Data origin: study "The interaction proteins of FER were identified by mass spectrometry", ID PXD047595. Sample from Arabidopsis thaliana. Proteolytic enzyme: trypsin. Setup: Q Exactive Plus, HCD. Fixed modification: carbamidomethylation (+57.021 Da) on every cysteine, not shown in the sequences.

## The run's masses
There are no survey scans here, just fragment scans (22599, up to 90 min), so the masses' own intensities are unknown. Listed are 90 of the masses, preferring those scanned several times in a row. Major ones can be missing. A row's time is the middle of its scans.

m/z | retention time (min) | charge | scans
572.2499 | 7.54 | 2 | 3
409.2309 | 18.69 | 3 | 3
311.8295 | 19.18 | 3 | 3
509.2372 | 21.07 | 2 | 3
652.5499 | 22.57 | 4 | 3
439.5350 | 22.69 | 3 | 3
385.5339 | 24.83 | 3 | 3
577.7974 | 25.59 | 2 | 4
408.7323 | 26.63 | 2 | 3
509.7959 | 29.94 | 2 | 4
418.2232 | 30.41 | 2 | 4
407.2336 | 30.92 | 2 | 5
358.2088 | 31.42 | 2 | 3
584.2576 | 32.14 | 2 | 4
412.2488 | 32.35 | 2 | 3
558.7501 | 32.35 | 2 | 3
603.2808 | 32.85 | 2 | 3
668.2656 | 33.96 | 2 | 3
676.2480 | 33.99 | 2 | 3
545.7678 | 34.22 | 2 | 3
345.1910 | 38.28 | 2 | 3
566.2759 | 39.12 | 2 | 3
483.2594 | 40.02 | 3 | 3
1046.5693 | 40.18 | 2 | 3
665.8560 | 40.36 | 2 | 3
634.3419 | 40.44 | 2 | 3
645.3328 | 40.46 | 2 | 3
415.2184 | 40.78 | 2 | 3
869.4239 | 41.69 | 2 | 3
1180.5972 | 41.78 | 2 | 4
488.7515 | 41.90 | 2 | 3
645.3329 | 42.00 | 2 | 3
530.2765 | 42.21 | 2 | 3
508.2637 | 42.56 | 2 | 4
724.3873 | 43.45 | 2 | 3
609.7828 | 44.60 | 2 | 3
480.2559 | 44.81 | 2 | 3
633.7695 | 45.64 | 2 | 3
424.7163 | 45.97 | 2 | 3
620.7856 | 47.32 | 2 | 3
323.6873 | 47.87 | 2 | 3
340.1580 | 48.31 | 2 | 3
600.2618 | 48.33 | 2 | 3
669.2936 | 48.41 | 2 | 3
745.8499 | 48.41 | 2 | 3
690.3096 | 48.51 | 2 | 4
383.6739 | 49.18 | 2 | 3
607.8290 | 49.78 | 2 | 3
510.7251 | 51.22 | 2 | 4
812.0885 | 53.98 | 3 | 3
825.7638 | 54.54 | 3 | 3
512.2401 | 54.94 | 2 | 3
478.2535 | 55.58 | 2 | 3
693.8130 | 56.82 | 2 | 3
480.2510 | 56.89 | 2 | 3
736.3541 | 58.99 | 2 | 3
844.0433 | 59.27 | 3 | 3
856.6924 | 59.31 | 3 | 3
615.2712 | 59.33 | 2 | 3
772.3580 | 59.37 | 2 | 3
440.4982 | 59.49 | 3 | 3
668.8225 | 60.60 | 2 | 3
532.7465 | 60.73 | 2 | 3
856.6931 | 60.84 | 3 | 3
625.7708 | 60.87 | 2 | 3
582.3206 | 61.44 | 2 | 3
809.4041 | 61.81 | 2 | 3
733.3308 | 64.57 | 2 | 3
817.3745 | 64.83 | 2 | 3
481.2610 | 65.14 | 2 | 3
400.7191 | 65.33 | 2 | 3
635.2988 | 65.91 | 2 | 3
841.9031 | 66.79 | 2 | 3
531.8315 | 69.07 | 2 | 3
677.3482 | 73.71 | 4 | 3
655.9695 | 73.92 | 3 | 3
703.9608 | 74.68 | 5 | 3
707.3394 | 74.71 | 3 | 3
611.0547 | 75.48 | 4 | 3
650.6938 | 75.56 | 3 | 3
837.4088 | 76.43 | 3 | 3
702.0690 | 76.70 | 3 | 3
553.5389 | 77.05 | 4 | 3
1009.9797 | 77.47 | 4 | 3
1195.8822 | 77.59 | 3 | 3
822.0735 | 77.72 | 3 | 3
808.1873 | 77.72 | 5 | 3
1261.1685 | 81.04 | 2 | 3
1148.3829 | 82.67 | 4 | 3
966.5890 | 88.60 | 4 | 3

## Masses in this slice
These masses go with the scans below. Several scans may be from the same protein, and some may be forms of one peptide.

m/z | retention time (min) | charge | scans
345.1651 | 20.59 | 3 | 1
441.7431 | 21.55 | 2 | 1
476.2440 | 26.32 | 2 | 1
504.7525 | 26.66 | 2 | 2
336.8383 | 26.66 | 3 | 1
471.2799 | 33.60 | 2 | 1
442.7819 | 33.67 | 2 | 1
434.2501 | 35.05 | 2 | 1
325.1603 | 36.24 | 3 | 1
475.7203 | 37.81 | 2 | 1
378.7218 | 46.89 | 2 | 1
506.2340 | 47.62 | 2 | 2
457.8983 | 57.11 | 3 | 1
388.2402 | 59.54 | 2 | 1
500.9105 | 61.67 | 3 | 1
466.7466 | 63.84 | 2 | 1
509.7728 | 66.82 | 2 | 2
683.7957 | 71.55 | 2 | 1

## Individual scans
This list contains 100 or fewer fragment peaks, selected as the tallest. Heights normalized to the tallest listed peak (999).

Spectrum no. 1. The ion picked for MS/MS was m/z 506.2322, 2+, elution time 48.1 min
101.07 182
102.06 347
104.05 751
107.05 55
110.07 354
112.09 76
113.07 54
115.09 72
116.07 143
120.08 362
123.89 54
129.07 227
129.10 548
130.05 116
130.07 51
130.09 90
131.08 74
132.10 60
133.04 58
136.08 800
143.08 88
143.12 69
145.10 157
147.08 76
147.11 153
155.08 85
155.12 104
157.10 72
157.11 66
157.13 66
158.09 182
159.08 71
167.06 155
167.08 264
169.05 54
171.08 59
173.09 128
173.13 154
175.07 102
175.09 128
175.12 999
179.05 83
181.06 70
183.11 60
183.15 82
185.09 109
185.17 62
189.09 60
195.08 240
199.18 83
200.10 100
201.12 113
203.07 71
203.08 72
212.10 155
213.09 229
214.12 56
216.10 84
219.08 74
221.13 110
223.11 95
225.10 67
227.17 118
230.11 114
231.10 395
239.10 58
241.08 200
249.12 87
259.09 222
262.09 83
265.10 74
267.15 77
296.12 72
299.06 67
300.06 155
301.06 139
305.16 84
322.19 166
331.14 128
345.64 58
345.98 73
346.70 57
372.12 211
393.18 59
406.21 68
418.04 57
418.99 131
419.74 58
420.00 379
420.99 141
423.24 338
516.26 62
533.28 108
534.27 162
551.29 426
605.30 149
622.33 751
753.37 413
Candidate: EEMAQTFR, very strong
Source protein: Small ribosomal subunit protein bS1c (RPS1, Q93VC7)
What each peak is:
101.07  imm(Q)
102.06  a_1
104.05  imm(M)
112.09  imm(R-NH3)
120.08  imm(F)
157.11  y_1-H2O
158.09  y_1-NH3
175.09  int(MA-CO)
175.12  y_1
200.10  int(AQ)
203.08  int(MA)
212.10  int(QT-H2O)
221.13  int(TF-CO)
230.11  int(QT)
231.10  a_2
241.08  b_2-H2O
249.12  int(TF)
259.09  b_2
267.15  y_4-H2O++
305.16  y_2-NH3
322.19  y_2
331.14  int(MAQ)
372.12  b_3-H2O
406.21  y_3-NH3
423.24  y_3
533.28  y_4-H2O
534.27  y_4-NH3
551.29  y_4
605.30  y_5-NH3
622.33  y_5
753.37  y_6

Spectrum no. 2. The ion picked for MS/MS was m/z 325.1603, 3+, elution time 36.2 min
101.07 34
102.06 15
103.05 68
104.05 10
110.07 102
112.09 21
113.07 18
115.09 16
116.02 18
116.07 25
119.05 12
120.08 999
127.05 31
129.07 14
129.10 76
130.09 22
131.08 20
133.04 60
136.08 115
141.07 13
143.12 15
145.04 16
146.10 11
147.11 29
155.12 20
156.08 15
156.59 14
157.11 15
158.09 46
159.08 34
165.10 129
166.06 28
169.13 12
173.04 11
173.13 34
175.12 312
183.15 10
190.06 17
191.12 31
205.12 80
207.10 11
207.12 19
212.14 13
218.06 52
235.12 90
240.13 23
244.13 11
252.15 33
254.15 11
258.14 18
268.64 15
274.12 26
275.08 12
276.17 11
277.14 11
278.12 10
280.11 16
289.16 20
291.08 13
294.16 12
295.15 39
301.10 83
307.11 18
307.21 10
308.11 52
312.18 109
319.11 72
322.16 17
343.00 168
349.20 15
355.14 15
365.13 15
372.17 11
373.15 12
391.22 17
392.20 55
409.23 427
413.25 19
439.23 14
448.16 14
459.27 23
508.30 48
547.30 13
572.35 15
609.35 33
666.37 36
Candidate: FCGTVPHR, very strong
Source protein: Leucine-rich repeat extensin-like protein 3 (LRX3, Q9T0K5) (or a close relative)
What each peak is:
110.07  imm(H)
112.09  imm(R-NH3)
120.08  imm(F)
131.08  int(GT-CO)
133.04  imm(C(cam))
141.07  int(GT-H2O)
156.59  y_2++
157.11  y_1-H2O
158.09  y_1-NH3
159.08  int(GT)
175.12  y_1
190.06  int(CG-CO)
205.12  y_3++
207.12  int(PH-CO)
218.06  int(CG)
235.12  int(PH)
240.13  int(GTV-H2O)
258.14  int(GTV)
280.11  a_2
294.16  y_2-H2O
295.15  y_2-NH3
301.10  int(CGT-H2O)
308.11  b_2
312.18  y_2
319.11  int(CGT)
365.13  b_3
391.22  y_3-H2O
392.20  y_3-NH3
409.23  y_3
448.16  b_4-H2O
508.30  y_4
609.35  y_5
666.37  y_6

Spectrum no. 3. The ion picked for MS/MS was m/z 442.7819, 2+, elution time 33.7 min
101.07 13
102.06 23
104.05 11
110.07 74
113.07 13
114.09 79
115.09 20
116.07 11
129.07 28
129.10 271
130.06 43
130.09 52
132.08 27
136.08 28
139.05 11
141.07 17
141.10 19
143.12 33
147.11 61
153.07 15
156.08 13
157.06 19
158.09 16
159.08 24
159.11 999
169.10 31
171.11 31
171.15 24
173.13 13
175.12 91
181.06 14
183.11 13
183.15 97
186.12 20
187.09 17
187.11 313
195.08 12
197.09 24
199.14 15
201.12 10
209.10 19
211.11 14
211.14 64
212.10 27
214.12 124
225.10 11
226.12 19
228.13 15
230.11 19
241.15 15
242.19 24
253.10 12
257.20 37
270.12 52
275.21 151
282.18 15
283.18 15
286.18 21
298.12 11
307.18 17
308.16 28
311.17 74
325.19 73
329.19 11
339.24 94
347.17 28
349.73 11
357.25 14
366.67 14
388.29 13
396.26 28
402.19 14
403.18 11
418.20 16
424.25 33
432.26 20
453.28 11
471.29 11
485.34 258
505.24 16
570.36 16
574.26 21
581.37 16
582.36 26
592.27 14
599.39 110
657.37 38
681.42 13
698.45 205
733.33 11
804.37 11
Candidate: SVVNPIKK, very strong
Source protein: Large ribosomal subunit protein uL4z (RPL4A, Q9SF40)
What each peak is:
129.10  y_1-H2O
130.09  y_1-NH3
147.11  y_1
159.11  a_2
169.10  b_2-H2O
171.15  int(VV-CO)
183.15  int(PI-CO)
186.12  int(VN-CO)
187.11  b_2
199.14  int(VV)
211.14  int(PI)
212.10  int(NP)
214.12  int(VN)
242.19  int(IK)
257.20  y_2-H2O
275.21  y_2
286.18  b_3
311.17  int(VNP)
325.19  int(NPI)
339.24  int(PIK)
349.73  y_6++
388.29  y_3
424.25  int(VNPI)
453.28  int(NPIK)
485.34  y_4
582.36  y_5-NH3
599.39  y_5
681.42  y_6-NH3
698.45  y_6

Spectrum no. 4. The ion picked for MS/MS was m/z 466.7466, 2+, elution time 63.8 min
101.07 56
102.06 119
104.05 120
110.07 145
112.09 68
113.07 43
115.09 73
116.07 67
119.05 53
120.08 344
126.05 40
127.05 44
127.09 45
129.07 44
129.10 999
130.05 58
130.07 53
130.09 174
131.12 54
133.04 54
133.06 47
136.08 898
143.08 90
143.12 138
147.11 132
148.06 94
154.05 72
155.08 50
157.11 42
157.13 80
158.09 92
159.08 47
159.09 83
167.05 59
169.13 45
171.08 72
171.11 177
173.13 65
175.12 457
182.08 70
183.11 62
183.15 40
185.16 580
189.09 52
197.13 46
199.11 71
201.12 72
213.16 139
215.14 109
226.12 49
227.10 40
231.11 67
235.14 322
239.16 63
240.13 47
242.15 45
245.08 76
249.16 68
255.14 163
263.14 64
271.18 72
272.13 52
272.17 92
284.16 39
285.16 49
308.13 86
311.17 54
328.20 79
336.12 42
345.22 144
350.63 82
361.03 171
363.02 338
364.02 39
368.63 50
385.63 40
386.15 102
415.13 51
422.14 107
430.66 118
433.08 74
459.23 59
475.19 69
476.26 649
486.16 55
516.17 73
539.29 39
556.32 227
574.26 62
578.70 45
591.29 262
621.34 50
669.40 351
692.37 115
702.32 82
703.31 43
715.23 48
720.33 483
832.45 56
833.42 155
Candidate: VLEDMGLR, very strong
Source protein: Glutamate--tRNA ligase, cytoplasmic (At5g26710, O82462)
What each peak is:
102.06  imm(E)
104.05  imm(M)
112.09  imm(R-NH3)
157.11  y_1-H2O
158.09  y_1-NH3
175.12  y_1
185.16  a_2
213.16  b_2
271.18  y_2-NH3
328.20  y_3-NH3
345.22  y_3
459.23  y_4-NH3
476.26  y_4
574.26  y_5-NH3
591.29  y_5
702.32  y_6-H2O
703.31  y_6-NH3
720.33  y_6
833.42  y_7

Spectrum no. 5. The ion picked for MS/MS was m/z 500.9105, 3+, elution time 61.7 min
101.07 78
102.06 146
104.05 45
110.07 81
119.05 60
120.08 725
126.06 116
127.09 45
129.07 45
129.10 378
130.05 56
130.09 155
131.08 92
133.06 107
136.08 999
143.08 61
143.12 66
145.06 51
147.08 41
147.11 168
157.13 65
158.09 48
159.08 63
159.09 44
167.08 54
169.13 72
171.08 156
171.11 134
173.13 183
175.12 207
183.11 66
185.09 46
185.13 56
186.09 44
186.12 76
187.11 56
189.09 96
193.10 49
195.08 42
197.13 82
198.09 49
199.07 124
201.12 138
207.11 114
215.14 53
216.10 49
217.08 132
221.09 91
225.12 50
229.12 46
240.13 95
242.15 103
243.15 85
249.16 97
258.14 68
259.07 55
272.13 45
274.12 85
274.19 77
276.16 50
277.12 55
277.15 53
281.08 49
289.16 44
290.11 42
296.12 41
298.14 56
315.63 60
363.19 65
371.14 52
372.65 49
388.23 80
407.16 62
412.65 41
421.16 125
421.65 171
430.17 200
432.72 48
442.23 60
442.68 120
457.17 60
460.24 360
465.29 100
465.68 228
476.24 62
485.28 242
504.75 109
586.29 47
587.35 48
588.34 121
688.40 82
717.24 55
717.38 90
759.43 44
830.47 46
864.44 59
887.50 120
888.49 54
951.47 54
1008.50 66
Candidate: ESIYGSFEKPSEK, very strong
Source protein: Large ribosomal subunit protein uL4z (RPL4A, Q9SF40) (or a close relative)
What each peak is:
102.06  a_1
120.08  imm(F)
129.10  y_1-H2O
130.09  y_1-NH3
136.08  imm(Y)
147.11  y_1
189.09  a_2
199.07  b_2-H2O
217.08  b_2
258.14  y_2-H2O
276.16  y_2
363.19  y_3
432.72  y_7++
442.23  y_4-H2O
460.24  y_4
476.24  y_8++
504.75  y_9++
586.29  y_10++
588.34  y_5
717.38  y_6
864.44  y_7
951.47  y_8
1008.50  y_9

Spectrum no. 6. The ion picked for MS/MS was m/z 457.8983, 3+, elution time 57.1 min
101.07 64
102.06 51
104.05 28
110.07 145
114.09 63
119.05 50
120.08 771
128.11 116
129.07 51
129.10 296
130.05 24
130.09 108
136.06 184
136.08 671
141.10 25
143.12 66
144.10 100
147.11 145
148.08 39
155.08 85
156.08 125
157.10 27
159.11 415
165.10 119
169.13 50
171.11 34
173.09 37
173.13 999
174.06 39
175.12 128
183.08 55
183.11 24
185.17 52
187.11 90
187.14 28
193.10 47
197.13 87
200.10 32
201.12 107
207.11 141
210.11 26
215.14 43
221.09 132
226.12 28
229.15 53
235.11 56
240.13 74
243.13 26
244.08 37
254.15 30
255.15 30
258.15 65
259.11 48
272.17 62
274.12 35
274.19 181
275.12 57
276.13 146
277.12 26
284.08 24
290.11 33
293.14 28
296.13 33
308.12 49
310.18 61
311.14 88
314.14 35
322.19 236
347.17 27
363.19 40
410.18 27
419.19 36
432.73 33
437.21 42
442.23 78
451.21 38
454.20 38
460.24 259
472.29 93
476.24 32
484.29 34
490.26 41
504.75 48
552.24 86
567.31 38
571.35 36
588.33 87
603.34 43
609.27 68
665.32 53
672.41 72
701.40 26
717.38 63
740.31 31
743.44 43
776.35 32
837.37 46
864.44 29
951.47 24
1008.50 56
Against scan 5, the neutral mass is about 129.04 Da lighter. The peaks in common include that scan's y_5, y_6, y_7, y_7++, y_8, y_8++, y_9 and y_9++.
Candidate: SIYGSFEKPSEK, very strong
Source protein: Large ribosomal subunit protein uL4z (RPL4A, Q9SF40) (or a close relative)
What each peak is:
102.06  imm(E)
120.08  imm(F)
129.10  y_1-H2O
130.09  y_1-NH3
136.08  imm(Y)
147.11  y_1
173.09  y_3-H2O++
173.13  a_2
183.11  b_2-H2O
193.10  int(YG-CO)
201.12  b_2
207.11  int(SF-CO)
221.09  int(YG)
235.11  int(SF)
258.15  y_2-H2O
259.11  int(FE-H2O)
277.12  int(FE)
290.11  int(YGS-H2O)
296.13  int(PSE-H2O)
308.12  int(YGS)
314.14  int(PSE)
363.19  y_3
432.73  y_7++
442.23  y_4-H2O
460.24  y_4
476.24  y_8++
504.75  y_9++
588.33  y_5
717.38  y_6
864.44  y_7
951.47  y_8
1008.50  y_9

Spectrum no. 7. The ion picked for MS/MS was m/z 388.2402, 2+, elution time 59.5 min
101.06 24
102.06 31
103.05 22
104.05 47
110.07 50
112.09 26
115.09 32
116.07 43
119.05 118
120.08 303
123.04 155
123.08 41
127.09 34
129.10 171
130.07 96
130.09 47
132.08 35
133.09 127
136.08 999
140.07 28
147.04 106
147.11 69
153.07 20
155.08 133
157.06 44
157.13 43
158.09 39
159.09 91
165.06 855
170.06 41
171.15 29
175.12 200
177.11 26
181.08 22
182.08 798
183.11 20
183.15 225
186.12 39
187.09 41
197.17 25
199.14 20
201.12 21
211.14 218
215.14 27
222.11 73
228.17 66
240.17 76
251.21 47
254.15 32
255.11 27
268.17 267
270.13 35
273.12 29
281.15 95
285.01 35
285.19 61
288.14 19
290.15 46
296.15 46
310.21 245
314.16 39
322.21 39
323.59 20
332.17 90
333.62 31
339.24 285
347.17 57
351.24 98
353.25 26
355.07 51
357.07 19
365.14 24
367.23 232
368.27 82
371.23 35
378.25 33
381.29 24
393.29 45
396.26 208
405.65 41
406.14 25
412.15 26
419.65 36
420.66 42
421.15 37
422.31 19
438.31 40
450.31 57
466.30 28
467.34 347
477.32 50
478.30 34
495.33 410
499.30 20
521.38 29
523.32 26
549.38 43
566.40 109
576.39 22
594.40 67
Candidate: KGPLVVY, strong
Source protein: Large ribosomal subunit protein uL4z (RPL4A, Q9SF40)
What each peak is:
136.08  imm(Y)
182.08  y_1
186.12  b_2
268.17  int(GPL)
281.15  y_2
310.21  int(PLV)
367.23  int(GPLV)
378.25  b_4-H2O
396.26  b_4
467.34  a_5
477.32  b_5-H2O
478.30  b_5-NH3
495.33  b_5
566.40  a_6
576.39  b_6-H2O
594.40  b_6

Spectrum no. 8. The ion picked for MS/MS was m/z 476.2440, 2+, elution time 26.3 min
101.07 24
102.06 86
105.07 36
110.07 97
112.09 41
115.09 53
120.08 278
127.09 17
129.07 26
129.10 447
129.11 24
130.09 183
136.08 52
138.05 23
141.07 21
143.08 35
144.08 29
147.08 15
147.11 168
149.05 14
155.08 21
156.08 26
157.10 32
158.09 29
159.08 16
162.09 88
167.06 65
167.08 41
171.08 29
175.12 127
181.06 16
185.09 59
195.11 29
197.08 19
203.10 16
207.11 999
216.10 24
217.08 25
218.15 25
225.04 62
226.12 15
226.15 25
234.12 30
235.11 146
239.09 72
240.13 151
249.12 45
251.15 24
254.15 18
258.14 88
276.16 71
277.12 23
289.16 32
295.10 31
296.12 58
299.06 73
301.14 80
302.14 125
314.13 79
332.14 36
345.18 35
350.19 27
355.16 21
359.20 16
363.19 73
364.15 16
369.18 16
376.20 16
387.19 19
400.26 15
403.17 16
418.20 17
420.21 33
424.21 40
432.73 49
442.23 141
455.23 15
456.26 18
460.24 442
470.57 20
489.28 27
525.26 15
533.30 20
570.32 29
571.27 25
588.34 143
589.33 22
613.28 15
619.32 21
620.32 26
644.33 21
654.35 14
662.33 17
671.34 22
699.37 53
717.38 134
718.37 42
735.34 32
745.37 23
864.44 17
Relative to scan 6, this peptide measures about 420.20 Da lighter. The peaks in common include scan 6's y_1, y_3, y_4, y_5, y_6, y_7 and y_7++.
Candidate: SFEKPSEK, very strong
Source protein: Large ribosomal subunit protein uL4z (RPL4A, Q9SF40) (or a close relative)
What each peak is:
102.06  imm(E)
120.08  imm(F)
129.10  y_1-H2O
130.09  y_1-NH3
147.11  y_1
157.10  int(PS-CO)
167.08  int(PS-H2O)
185.09  int(PS)
207.11  a_2
217.08  int(SE)
226.15  int(KP)
235.11  b_2
249.12  int(FE-CO)
258.14  y_2-H2O
276.16  y_2
277.12  int(FE)
296.12  int(PSE-H2O)
314.13  int(PSE)
345.18  y_3-H2O
350.19  y_6-H2O++
363.19  y_3
364.15  b_3
424.21  y_7-NH3++
432.73  y_7++
442.23  y_4-H2O
460.24  y_4
570.32  y_5-H2O
588.34  y_5
699.37  y_6-H2O
717.38  y_6
864.44  y_7

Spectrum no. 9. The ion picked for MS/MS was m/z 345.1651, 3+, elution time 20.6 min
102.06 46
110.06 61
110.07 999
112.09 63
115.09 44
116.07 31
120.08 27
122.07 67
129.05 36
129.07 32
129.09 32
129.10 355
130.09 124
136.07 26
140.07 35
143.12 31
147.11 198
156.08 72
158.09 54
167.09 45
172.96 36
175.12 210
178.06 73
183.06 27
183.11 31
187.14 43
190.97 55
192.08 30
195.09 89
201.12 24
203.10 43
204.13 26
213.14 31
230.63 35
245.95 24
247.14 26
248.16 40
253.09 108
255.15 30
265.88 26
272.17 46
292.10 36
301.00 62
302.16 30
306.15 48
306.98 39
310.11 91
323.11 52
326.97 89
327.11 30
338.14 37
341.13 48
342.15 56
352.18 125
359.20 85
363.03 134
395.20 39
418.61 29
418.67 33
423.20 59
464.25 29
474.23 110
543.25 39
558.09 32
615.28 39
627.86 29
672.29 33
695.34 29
Candidate: HDGIHDSPR, very strong
Source protein: Alkaline/neutral invertase CINV1 (CINV1, Q9LQF2)
What each peak is:
110.07  imm(H)
112.09  imm(R-NH3)
158.09  y_1-NH3
175.12  y_1
253.09  b_2
255.15  y_2-NH3
272.17  y_2
292.10  b_3-H2O
306.15  y_5++
310.11  b_3
338.14  b_6++
359.20  y_3
395.20  a_4
423.20  b_4
474.23  y_4

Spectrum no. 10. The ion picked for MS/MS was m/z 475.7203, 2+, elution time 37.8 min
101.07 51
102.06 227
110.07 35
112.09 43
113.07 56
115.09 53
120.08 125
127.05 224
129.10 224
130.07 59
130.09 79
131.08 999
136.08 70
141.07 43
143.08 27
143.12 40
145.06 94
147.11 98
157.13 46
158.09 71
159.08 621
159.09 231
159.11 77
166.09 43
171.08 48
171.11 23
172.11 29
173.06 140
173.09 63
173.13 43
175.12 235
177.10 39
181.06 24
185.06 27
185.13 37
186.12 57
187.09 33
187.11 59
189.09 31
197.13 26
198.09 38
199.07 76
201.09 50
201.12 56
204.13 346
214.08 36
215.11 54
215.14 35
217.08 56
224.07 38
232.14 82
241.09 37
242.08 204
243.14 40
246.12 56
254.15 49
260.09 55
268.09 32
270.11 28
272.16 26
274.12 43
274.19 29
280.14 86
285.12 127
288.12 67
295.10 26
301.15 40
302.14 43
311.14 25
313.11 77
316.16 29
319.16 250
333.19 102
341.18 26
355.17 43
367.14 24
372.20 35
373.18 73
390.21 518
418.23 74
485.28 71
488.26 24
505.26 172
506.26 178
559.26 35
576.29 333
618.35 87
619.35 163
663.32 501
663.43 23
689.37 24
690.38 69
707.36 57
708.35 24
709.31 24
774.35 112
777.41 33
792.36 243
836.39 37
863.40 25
Candidate: SAESWGTGR, very strong
Source protein: Large ribosomal subunit protein uL4z (RPL4A, Q9SF40) (or a close relative)
What each peak is:
102.06  imm(E)
112.09  imm(R-NH3)
131.08  a_2
141.07  b_2-H2O
158.09  y_1-NH3
159.08  b_2
159.09  imm(W)
173.09  int(AE-CO)
175.12  y_1
189.09  int(ES-CO)
199.07  int(ES-H2O)
201.09  int(AE)
215.11  y_2-NH3
217.08  int(ES)
232.14  y_2
246.12  int(SW-CO)
270.11  b_3-H2O
274.12  int(SW)
280.14  y_5-NH3++
288.12  b_3
316.16  y_3-NH3
333.19  y_3
372.20  y_4-H2O
373.18  y_4-NH3
390.21  y_4
559.26  y_5-NH3
576.29  y_5
663.32  y_6
774.35  y_7-H2O
792.36  y_7
863.40  y_8

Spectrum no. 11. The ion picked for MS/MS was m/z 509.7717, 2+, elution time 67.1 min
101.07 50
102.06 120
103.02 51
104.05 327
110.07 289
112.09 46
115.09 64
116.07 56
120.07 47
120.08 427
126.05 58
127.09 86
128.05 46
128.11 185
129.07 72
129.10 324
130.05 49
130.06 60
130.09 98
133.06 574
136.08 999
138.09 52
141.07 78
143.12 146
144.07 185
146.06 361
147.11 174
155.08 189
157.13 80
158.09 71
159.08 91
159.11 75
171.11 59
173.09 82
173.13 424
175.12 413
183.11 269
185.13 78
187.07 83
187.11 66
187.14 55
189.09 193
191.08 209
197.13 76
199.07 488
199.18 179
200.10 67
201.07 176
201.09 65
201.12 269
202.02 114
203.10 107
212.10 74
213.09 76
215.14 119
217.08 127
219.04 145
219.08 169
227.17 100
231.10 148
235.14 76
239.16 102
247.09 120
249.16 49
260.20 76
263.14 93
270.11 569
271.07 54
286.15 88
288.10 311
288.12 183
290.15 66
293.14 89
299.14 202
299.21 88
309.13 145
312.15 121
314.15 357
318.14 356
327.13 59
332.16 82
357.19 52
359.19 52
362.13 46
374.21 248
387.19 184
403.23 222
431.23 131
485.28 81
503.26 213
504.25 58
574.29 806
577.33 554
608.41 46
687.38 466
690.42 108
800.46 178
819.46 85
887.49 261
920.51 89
Candidate: MSLLAEAQR, very strong
Source protein: Large ribosomal subunit protein uL4z (RPL4A, Q9SF40)
What each peak is:
101.07  imm(Q)
102.06  imm(E)
104.05  imm(M)
112.09  imm(R-NH3)
158.09  y_1-NH3
175.12  y_1
191.08  a_2
201.07  b_2-H2O
219.08  b_2
286.15  y_2-NH3
314.15  b_3-H2O
332.16  b_3
357.19  y_3-NH3
374.21  y_3
503.26  y_4
574.29  y_5
687.38  y_6
800.46  y_7
887.49  y_8
Another precursor seems to contribute: VTELPGYIK/2 at m/z 510.29, with y_1 147.11, b_2 201.12, y_2 260.20, y_5 577.33, y_6 690.42, y_7 819.46, y_8 920.51

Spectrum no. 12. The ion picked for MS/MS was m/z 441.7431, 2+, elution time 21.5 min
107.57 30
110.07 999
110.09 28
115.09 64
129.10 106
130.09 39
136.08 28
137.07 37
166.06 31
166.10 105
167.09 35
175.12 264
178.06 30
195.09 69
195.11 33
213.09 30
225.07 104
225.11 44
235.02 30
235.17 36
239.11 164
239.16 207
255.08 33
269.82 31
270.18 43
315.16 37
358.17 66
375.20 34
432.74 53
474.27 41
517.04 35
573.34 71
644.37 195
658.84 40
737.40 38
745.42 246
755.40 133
Candidate: HTAVVAER, very strong
Source protein: Glutamate--tRNA ligase, cytoplasmic (At5g26710, O82462)
What each peak is:
110.07  imm(H)
175.12  y_1
239.11  b_2
270.18  int(AVV)
358.17  y_3-NH3
375.20  y_3
432.74  parent-H2O++
474.27  y_4
573.34  y_5
644.37  y_6
745.42  y_7

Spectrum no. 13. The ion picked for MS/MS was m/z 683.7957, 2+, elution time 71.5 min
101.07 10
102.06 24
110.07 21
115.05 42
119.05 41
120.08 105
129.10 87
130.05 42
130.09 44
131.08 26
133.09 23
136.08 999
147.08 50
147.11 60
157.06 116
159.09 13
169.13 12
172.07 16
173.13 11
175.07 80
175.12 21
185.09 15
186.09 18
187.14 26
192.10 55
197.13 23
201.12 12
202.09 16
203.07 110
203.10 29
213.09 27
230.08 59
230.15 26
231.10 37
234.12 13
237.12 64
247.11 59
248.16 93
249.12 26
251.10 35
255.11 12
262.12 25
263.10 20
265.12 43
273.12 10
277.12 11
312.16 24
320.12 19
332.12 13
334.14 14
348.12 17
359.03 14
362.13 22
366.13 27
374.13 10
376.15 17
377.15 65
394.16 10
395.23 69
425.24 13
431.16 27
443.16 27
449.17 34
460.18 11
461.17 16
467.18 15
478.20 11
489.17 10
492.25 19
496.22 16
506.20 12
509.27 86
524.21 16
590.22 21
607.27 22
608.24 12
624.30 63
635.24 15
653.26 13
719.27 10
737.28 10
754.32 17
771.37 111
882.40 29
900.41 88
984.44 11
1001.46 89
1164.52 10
Candidate: SDYTEFDNFTK, very strong
Source protein: Large ribosomal subunit protein uL4z (RPL4A, Q9SF40) (or a close relative)
What each peak is:
102.06  imm(E)
120.08  imm(F)
129.10  y_1-H2O
130.09  y_1-NH3
136.08  imm(Y)
147.11  y_1
175.07  a_2
203.07  b_2
203.10  int(TE-CO)
213.09  int(TE-H2O)
230.08  int(DN)
230.15  y_2-H2O
231.10  int(TE)
234.12  int(NF-CO)
237.12  int(YT-CO)
247.11  int(YT-H2O)
248.16  y_2
249.12  int(FT)
262.12  int(NF)
263.10  int(FD)
265.12  int(YT)
277.12  int(EF)
348.12  b_3-H2O
366.13  b_3
376.15  int(YTE-H2O)
377.15  int(FDN)
394.16  int(YTE)
395.23  y_3
449.17  b_4-H2O
467.18  b_4
478.20  int(DNFT)
492.25  y_4-NH3
509.27  y_4
524.21  int(FDNF)
624.30  y_5
771.37  y_6
882.40  y_7-H2O
900.41  y_7
1001.46  y_8
1164.52  y_9

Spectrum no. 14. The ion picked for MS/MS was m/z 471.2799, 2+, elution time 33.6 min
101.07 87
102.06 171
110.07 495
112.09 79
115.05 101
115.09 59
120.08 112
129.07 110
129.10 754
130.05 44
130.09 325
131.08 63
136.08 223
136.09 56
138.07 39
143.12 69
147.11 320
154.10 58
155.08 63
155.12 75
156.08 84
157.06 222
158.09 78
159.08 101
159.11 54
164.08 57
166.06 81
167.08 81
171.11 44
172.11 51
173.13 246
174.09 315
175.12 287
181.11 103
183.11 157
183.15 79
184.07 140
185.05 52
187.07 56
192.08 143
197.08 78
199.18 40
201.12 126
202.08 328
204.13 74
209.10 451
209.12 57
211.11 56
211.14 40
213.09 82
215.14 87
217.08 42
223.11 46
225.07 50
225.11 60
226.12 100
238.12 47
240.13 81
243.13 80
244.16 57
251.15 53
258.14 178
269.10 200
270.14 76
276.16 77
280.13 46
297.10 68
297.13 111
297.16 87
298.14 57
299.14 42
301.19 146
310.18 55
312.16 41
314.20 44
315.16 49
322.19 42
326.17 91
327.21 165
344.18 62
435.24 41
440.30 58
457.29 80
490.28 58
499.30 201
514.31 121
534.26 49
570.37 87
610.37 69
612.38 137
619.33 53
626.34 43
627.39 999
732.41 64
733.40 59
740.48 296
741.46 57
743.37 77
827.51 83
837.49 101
Candidate: NSIGIRPGK, very strong
Source protein: Large ribosomal subunit protein uL4z (RPL4A, Q9SF40) (or a close relative)
What each peak is:
112.09  imm(R-NH3)
129.10  y_1-H2O
130.09  y_1-NH3
147.11  y_1
174.09  a_2
184.07  b_2-H2O
185.05  b_2-NH3
202.08  b_2
204.13  y_2
240.13  int(SIG-H2O)
258.14  int(SIG)
297.16  b_3-H2O
298.14  b_3-NH3
301.19  y_3
314.20  y_6++
315.16  b_3
327.21  int(GIR)
440.30  int(IGIR)
457.29  y_4
570.37  y_5
610.37  y_6-NH3
627.39  y_6
740.48  y_7
827.51  y_8

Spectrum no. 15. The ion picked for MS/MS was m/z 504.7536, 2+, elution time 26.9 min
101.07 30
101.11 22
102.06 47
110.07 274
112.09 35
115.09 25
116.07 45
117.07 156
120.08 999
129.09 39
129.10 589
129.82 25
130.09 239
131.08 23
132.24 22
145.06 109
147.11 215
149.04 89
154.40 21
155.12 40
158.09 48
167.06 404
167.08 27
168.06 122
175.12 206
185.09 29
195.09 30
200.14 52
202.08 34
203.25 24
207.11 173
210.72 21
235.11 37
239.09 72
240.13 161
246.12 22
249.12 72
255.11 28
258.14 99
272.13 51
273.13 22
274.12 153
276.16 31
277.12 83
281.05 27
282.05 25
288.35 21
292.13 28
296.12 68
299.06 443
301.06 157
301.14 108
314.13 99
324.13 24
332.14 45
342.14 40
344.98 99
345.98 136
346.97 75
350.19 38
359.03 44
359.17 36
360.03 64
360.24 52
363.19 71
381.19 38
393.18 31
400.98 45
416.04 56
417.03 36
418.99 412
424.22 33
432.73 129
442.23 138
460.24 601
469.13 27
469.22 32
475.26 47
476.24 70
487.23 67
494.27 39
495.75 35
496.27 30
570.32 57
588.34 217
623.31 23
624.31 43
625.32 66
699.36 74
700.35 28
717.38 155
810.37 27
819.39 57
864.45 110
Against scan 8, the neutral mass is about 57.02 Da heavier. Shared peaks include that scan's y_1, y_2, y_3, y_4, y_5, y_6, y_7 and y_7++. Moved by the same mass: scan 8's b_2 to 292.13 (b_3 here).
Candidate: GSFEKPSEK, very strong
Source protein: Large ribosomal subunit protein uL4z (RPL4A, Q9SF40) (or a close relative)
What each peak is:
101.11  imm(K)
102.06  imm(E)
117.07  a_2
120.08  imm(F)
129.10  y_1-H2O
130.09  y_1-NH3
145.06  b_2
147.11  y_1
258.14  y_2-H2O
274.12  b_3-H2O
276.16  y_2
292.13  b_3
296.12  int(PSE-H2O)
314.13  int(PSE)
350.19  y_6-H2O++
363.19  y_3
432.73  y_7++
442.23  y_4-H2O
460.24  y_4
476.24  y_8++
495.75  parent-H2O++
570.32  y_5-H2O
588.34  y_5
699.36  y_6-H2O
700.35  y_6-NH3
717.38  y_6
864.45  y_7

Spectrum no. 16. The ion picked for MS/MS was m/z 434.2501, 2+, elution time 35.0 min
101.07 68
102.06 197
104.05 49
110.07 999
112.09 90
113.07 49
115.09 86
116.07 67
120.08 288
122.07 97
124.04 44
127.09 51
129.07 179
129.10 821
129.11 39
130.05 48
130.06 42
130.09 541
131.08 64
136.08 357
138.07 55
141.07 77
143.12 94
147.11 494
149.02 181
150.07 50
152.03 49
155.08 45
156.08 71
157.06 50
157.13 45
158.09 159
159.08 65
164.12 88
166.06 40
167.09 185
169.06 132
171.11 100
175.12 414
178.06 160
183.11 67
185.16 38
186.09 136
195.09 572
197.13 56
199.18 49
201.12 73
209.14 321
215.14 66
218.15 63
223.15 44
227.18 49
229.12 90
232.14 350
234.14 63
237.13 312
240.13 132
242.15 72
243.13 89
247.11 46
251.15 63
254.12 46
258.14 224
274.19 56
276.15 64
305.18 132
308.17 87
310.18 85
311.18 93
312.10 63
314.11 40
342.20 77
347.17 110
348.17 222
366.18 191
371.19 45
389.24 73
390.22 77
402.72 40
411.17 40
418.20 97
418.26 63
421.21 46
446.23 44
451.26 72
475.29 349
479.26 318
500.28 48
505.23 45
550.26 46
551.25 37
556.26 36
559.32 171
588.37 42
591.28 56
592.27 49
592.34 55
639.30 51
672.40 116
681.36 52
Candidate: HVEIIEK, strong
Source protein: Alpha-glucan phosphorylase 1 (PHS1, Q9LIB2)
What each peak is:
102.06  imm(E)
110.07  imm(H)
129.10  y_1-H2O
130.09  y_1-NH3
147.11  y_1
209.14  a_2
237.13  b_2
240.13  b_4++
258.14  y_2-H2O
276.15  y_2
342.20  int(VEI)
348.17  b_3-H2O
366.18  b_3
389.24  y_3
451.26  a_4
479.26  b_4
592.34  b_5

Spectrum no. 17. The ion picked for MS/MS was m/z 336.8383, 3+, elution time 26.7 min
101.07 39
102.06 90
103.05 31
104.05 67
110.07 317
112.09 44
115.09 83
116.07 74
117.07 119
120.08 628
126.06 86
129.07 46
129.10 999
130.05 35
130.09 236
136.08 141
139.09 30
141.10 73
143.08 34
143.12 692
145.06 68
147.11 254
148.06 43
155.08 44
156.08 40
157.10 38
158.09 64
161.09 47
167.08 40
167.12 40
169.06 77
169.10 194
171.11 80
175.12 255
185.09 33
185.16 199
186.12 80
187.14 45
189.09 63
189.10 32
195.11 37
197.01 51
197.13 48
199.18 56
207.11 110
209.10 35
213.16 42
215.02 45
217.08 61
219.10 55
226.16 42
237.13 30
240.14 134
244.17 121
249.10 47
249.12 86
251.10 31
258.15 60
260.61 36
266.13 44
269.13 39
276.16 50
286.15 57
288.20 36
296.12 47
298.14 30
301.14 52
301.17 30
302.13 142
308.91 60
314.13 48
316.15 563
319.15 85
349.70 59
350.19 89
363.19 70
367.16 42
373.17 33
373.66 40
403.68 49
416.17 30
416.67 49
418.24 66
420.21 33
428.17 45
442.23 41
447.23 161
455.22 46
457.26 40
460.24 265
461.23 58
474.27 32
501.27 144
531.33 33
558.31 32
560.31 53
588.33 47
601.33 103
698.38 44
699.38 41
Same neutral mass as scan 15, in a different charge state and at about the same time. Shared peaks include that scan's b_2, y_1, y_2, y_3, y_4 and y_5.
Candidate: GSFEKPSEK, very strong
Source protein: Large ribosomal subunit protein uL4z (RPL4A, Q9SF40) (or a close relative)
What each peak is:
102.06  imm(E)
117.07  a_2
120.08  imm(F)
129.10  y_1-H2O
130.09  y_1-NH3
145.06  b_2
147.11  y_1
258.15  y_2-H2O
276.16  y_2
296.12  int(PSE-H2O)
314.13  int(PSE)
350.19  y_6-H2O++
363.19  y_3
442.23  y_4-H2O
460.24  y_4
588.33  y_5

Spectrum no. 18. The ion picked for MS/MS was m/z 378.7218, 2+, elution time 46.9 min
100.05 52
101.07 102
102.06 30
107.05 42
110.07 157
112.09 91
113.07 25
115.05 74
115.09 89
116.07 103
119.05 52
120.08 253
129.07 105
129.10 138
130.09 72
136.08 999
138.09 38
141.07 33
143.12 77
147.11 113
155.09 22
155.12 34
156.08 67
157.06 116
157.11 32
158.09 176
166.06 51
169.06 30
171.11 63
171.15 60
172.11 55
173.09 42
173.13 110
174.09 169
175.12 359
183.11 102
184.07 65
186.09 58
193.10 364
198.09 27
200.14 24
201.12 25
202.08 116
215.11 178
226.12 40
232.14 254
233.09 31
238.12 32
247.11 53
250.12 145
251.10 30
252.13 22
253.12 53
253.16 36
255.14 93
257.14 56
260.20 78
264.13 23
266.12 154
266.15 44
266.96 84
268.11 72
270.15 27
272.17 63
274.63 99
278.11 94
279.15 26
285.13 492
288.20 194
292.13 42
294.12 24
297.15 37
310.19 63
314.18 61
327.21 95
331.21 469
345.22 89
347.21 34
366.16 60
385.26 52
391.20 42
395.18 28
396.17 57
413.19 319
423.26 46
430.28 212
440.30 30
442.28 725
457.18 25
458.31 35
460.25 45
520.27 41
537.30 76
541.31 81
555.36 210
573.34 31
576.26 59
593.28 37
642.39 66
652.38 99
Relative to scan 14, this peptide measures about 185.12 Da lighter. The peaks in common include scan 14's b_2. Moved by the same mass: that scan's y_3 to 116.07 (y_1 here), y_4 to 272.17 (y_2 here), y_5 to 385.26 (y_3 here), y_6 to 442.28 (y_4 here), y_7 to 555.36 (y_5 here).
Candidate: NSIGIRP, very strong
Source protein: Large ribosomal subunit protein uL4z (RPL4A, Q9SF40) (or a close relative)
What each peak is:
112.09  imm(R-NH3)
116.07  y_1
174.09  a_2
184.07  b_2-H2O
202.08  b_2
255.14  y_2-NH3
272.17  y_2
297.15  b_3-H2O
385.26  y_3
442.28  y_4
555.36  y_5
642.39  y_6

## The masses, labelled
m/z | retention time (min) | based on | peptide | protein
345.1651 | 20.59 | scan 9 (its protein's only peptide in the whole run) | HDGIHDSPR | CINV1 (rests on one peptide)
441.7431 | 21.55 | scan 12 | HTAVVAER | At5g26710
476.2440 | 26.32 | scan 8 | SFEKPSEK | RPL4A (or a close relative)
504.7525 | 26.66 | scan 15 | GSFEKPSEK | RPL4A (or a close relative)
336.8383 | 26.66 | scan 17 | GSFEKPSEK | RPL4A (or a close relative)
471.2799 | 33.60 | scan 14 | NSIGIRPGK | RPL4A (or a close relative)
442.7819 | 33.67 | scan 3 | SVVNPIKK | RPL4A
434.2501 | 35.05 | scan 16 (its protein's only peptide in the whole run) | HVEIIEK | PHS1 (rests on one peptide)
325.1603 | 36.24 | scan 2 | FCGTVPHR | LRX3 (or a close relative)
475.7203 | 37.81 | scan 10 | SAESWGTGR | RPL4A (or a close relative)
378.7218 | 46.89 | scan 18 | NSIGIRP | RPL4A (or a close relative)
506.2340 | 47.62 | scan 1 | EEMAQTFR | RPS1
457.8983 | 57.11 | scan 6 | SIYGSFEKPSEK | RPL4A (or a close relative)
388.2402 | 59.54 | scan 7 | KGPLVVY | RPL4A
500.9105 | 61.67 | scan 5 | ESIYGSFEKPSEK | RPL4A (or a close relative)
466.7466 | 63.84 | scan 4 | VLEDMGLR | At5g26710
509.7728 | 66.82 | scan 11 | MSLLAEAQR | RPL4A
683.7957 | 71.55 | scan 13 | SDYTEFDNFTK | RPL4A (or a close relative)

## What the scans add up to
- Scans 3, 5, 6, 7, 8, 10, 11, 13, 14, 15, 17 and 18: 11 peptides of Large ribosomal subunit protein uL4z (RPL4A, Q9SF40). These scans cover residues 68-76, 190-198, 210-216, 267-279, 306-313, 344-352 and 390-400 of its 406 residues. 8 of the peptides could also come from a close relative.
- Scans 4 and 12: 2 peptides of Glutamate--tRNA ligase, cytoplasmic (At5g26710, O82462). These scans cover residues 425-432 and 523-530 of its 719 residues.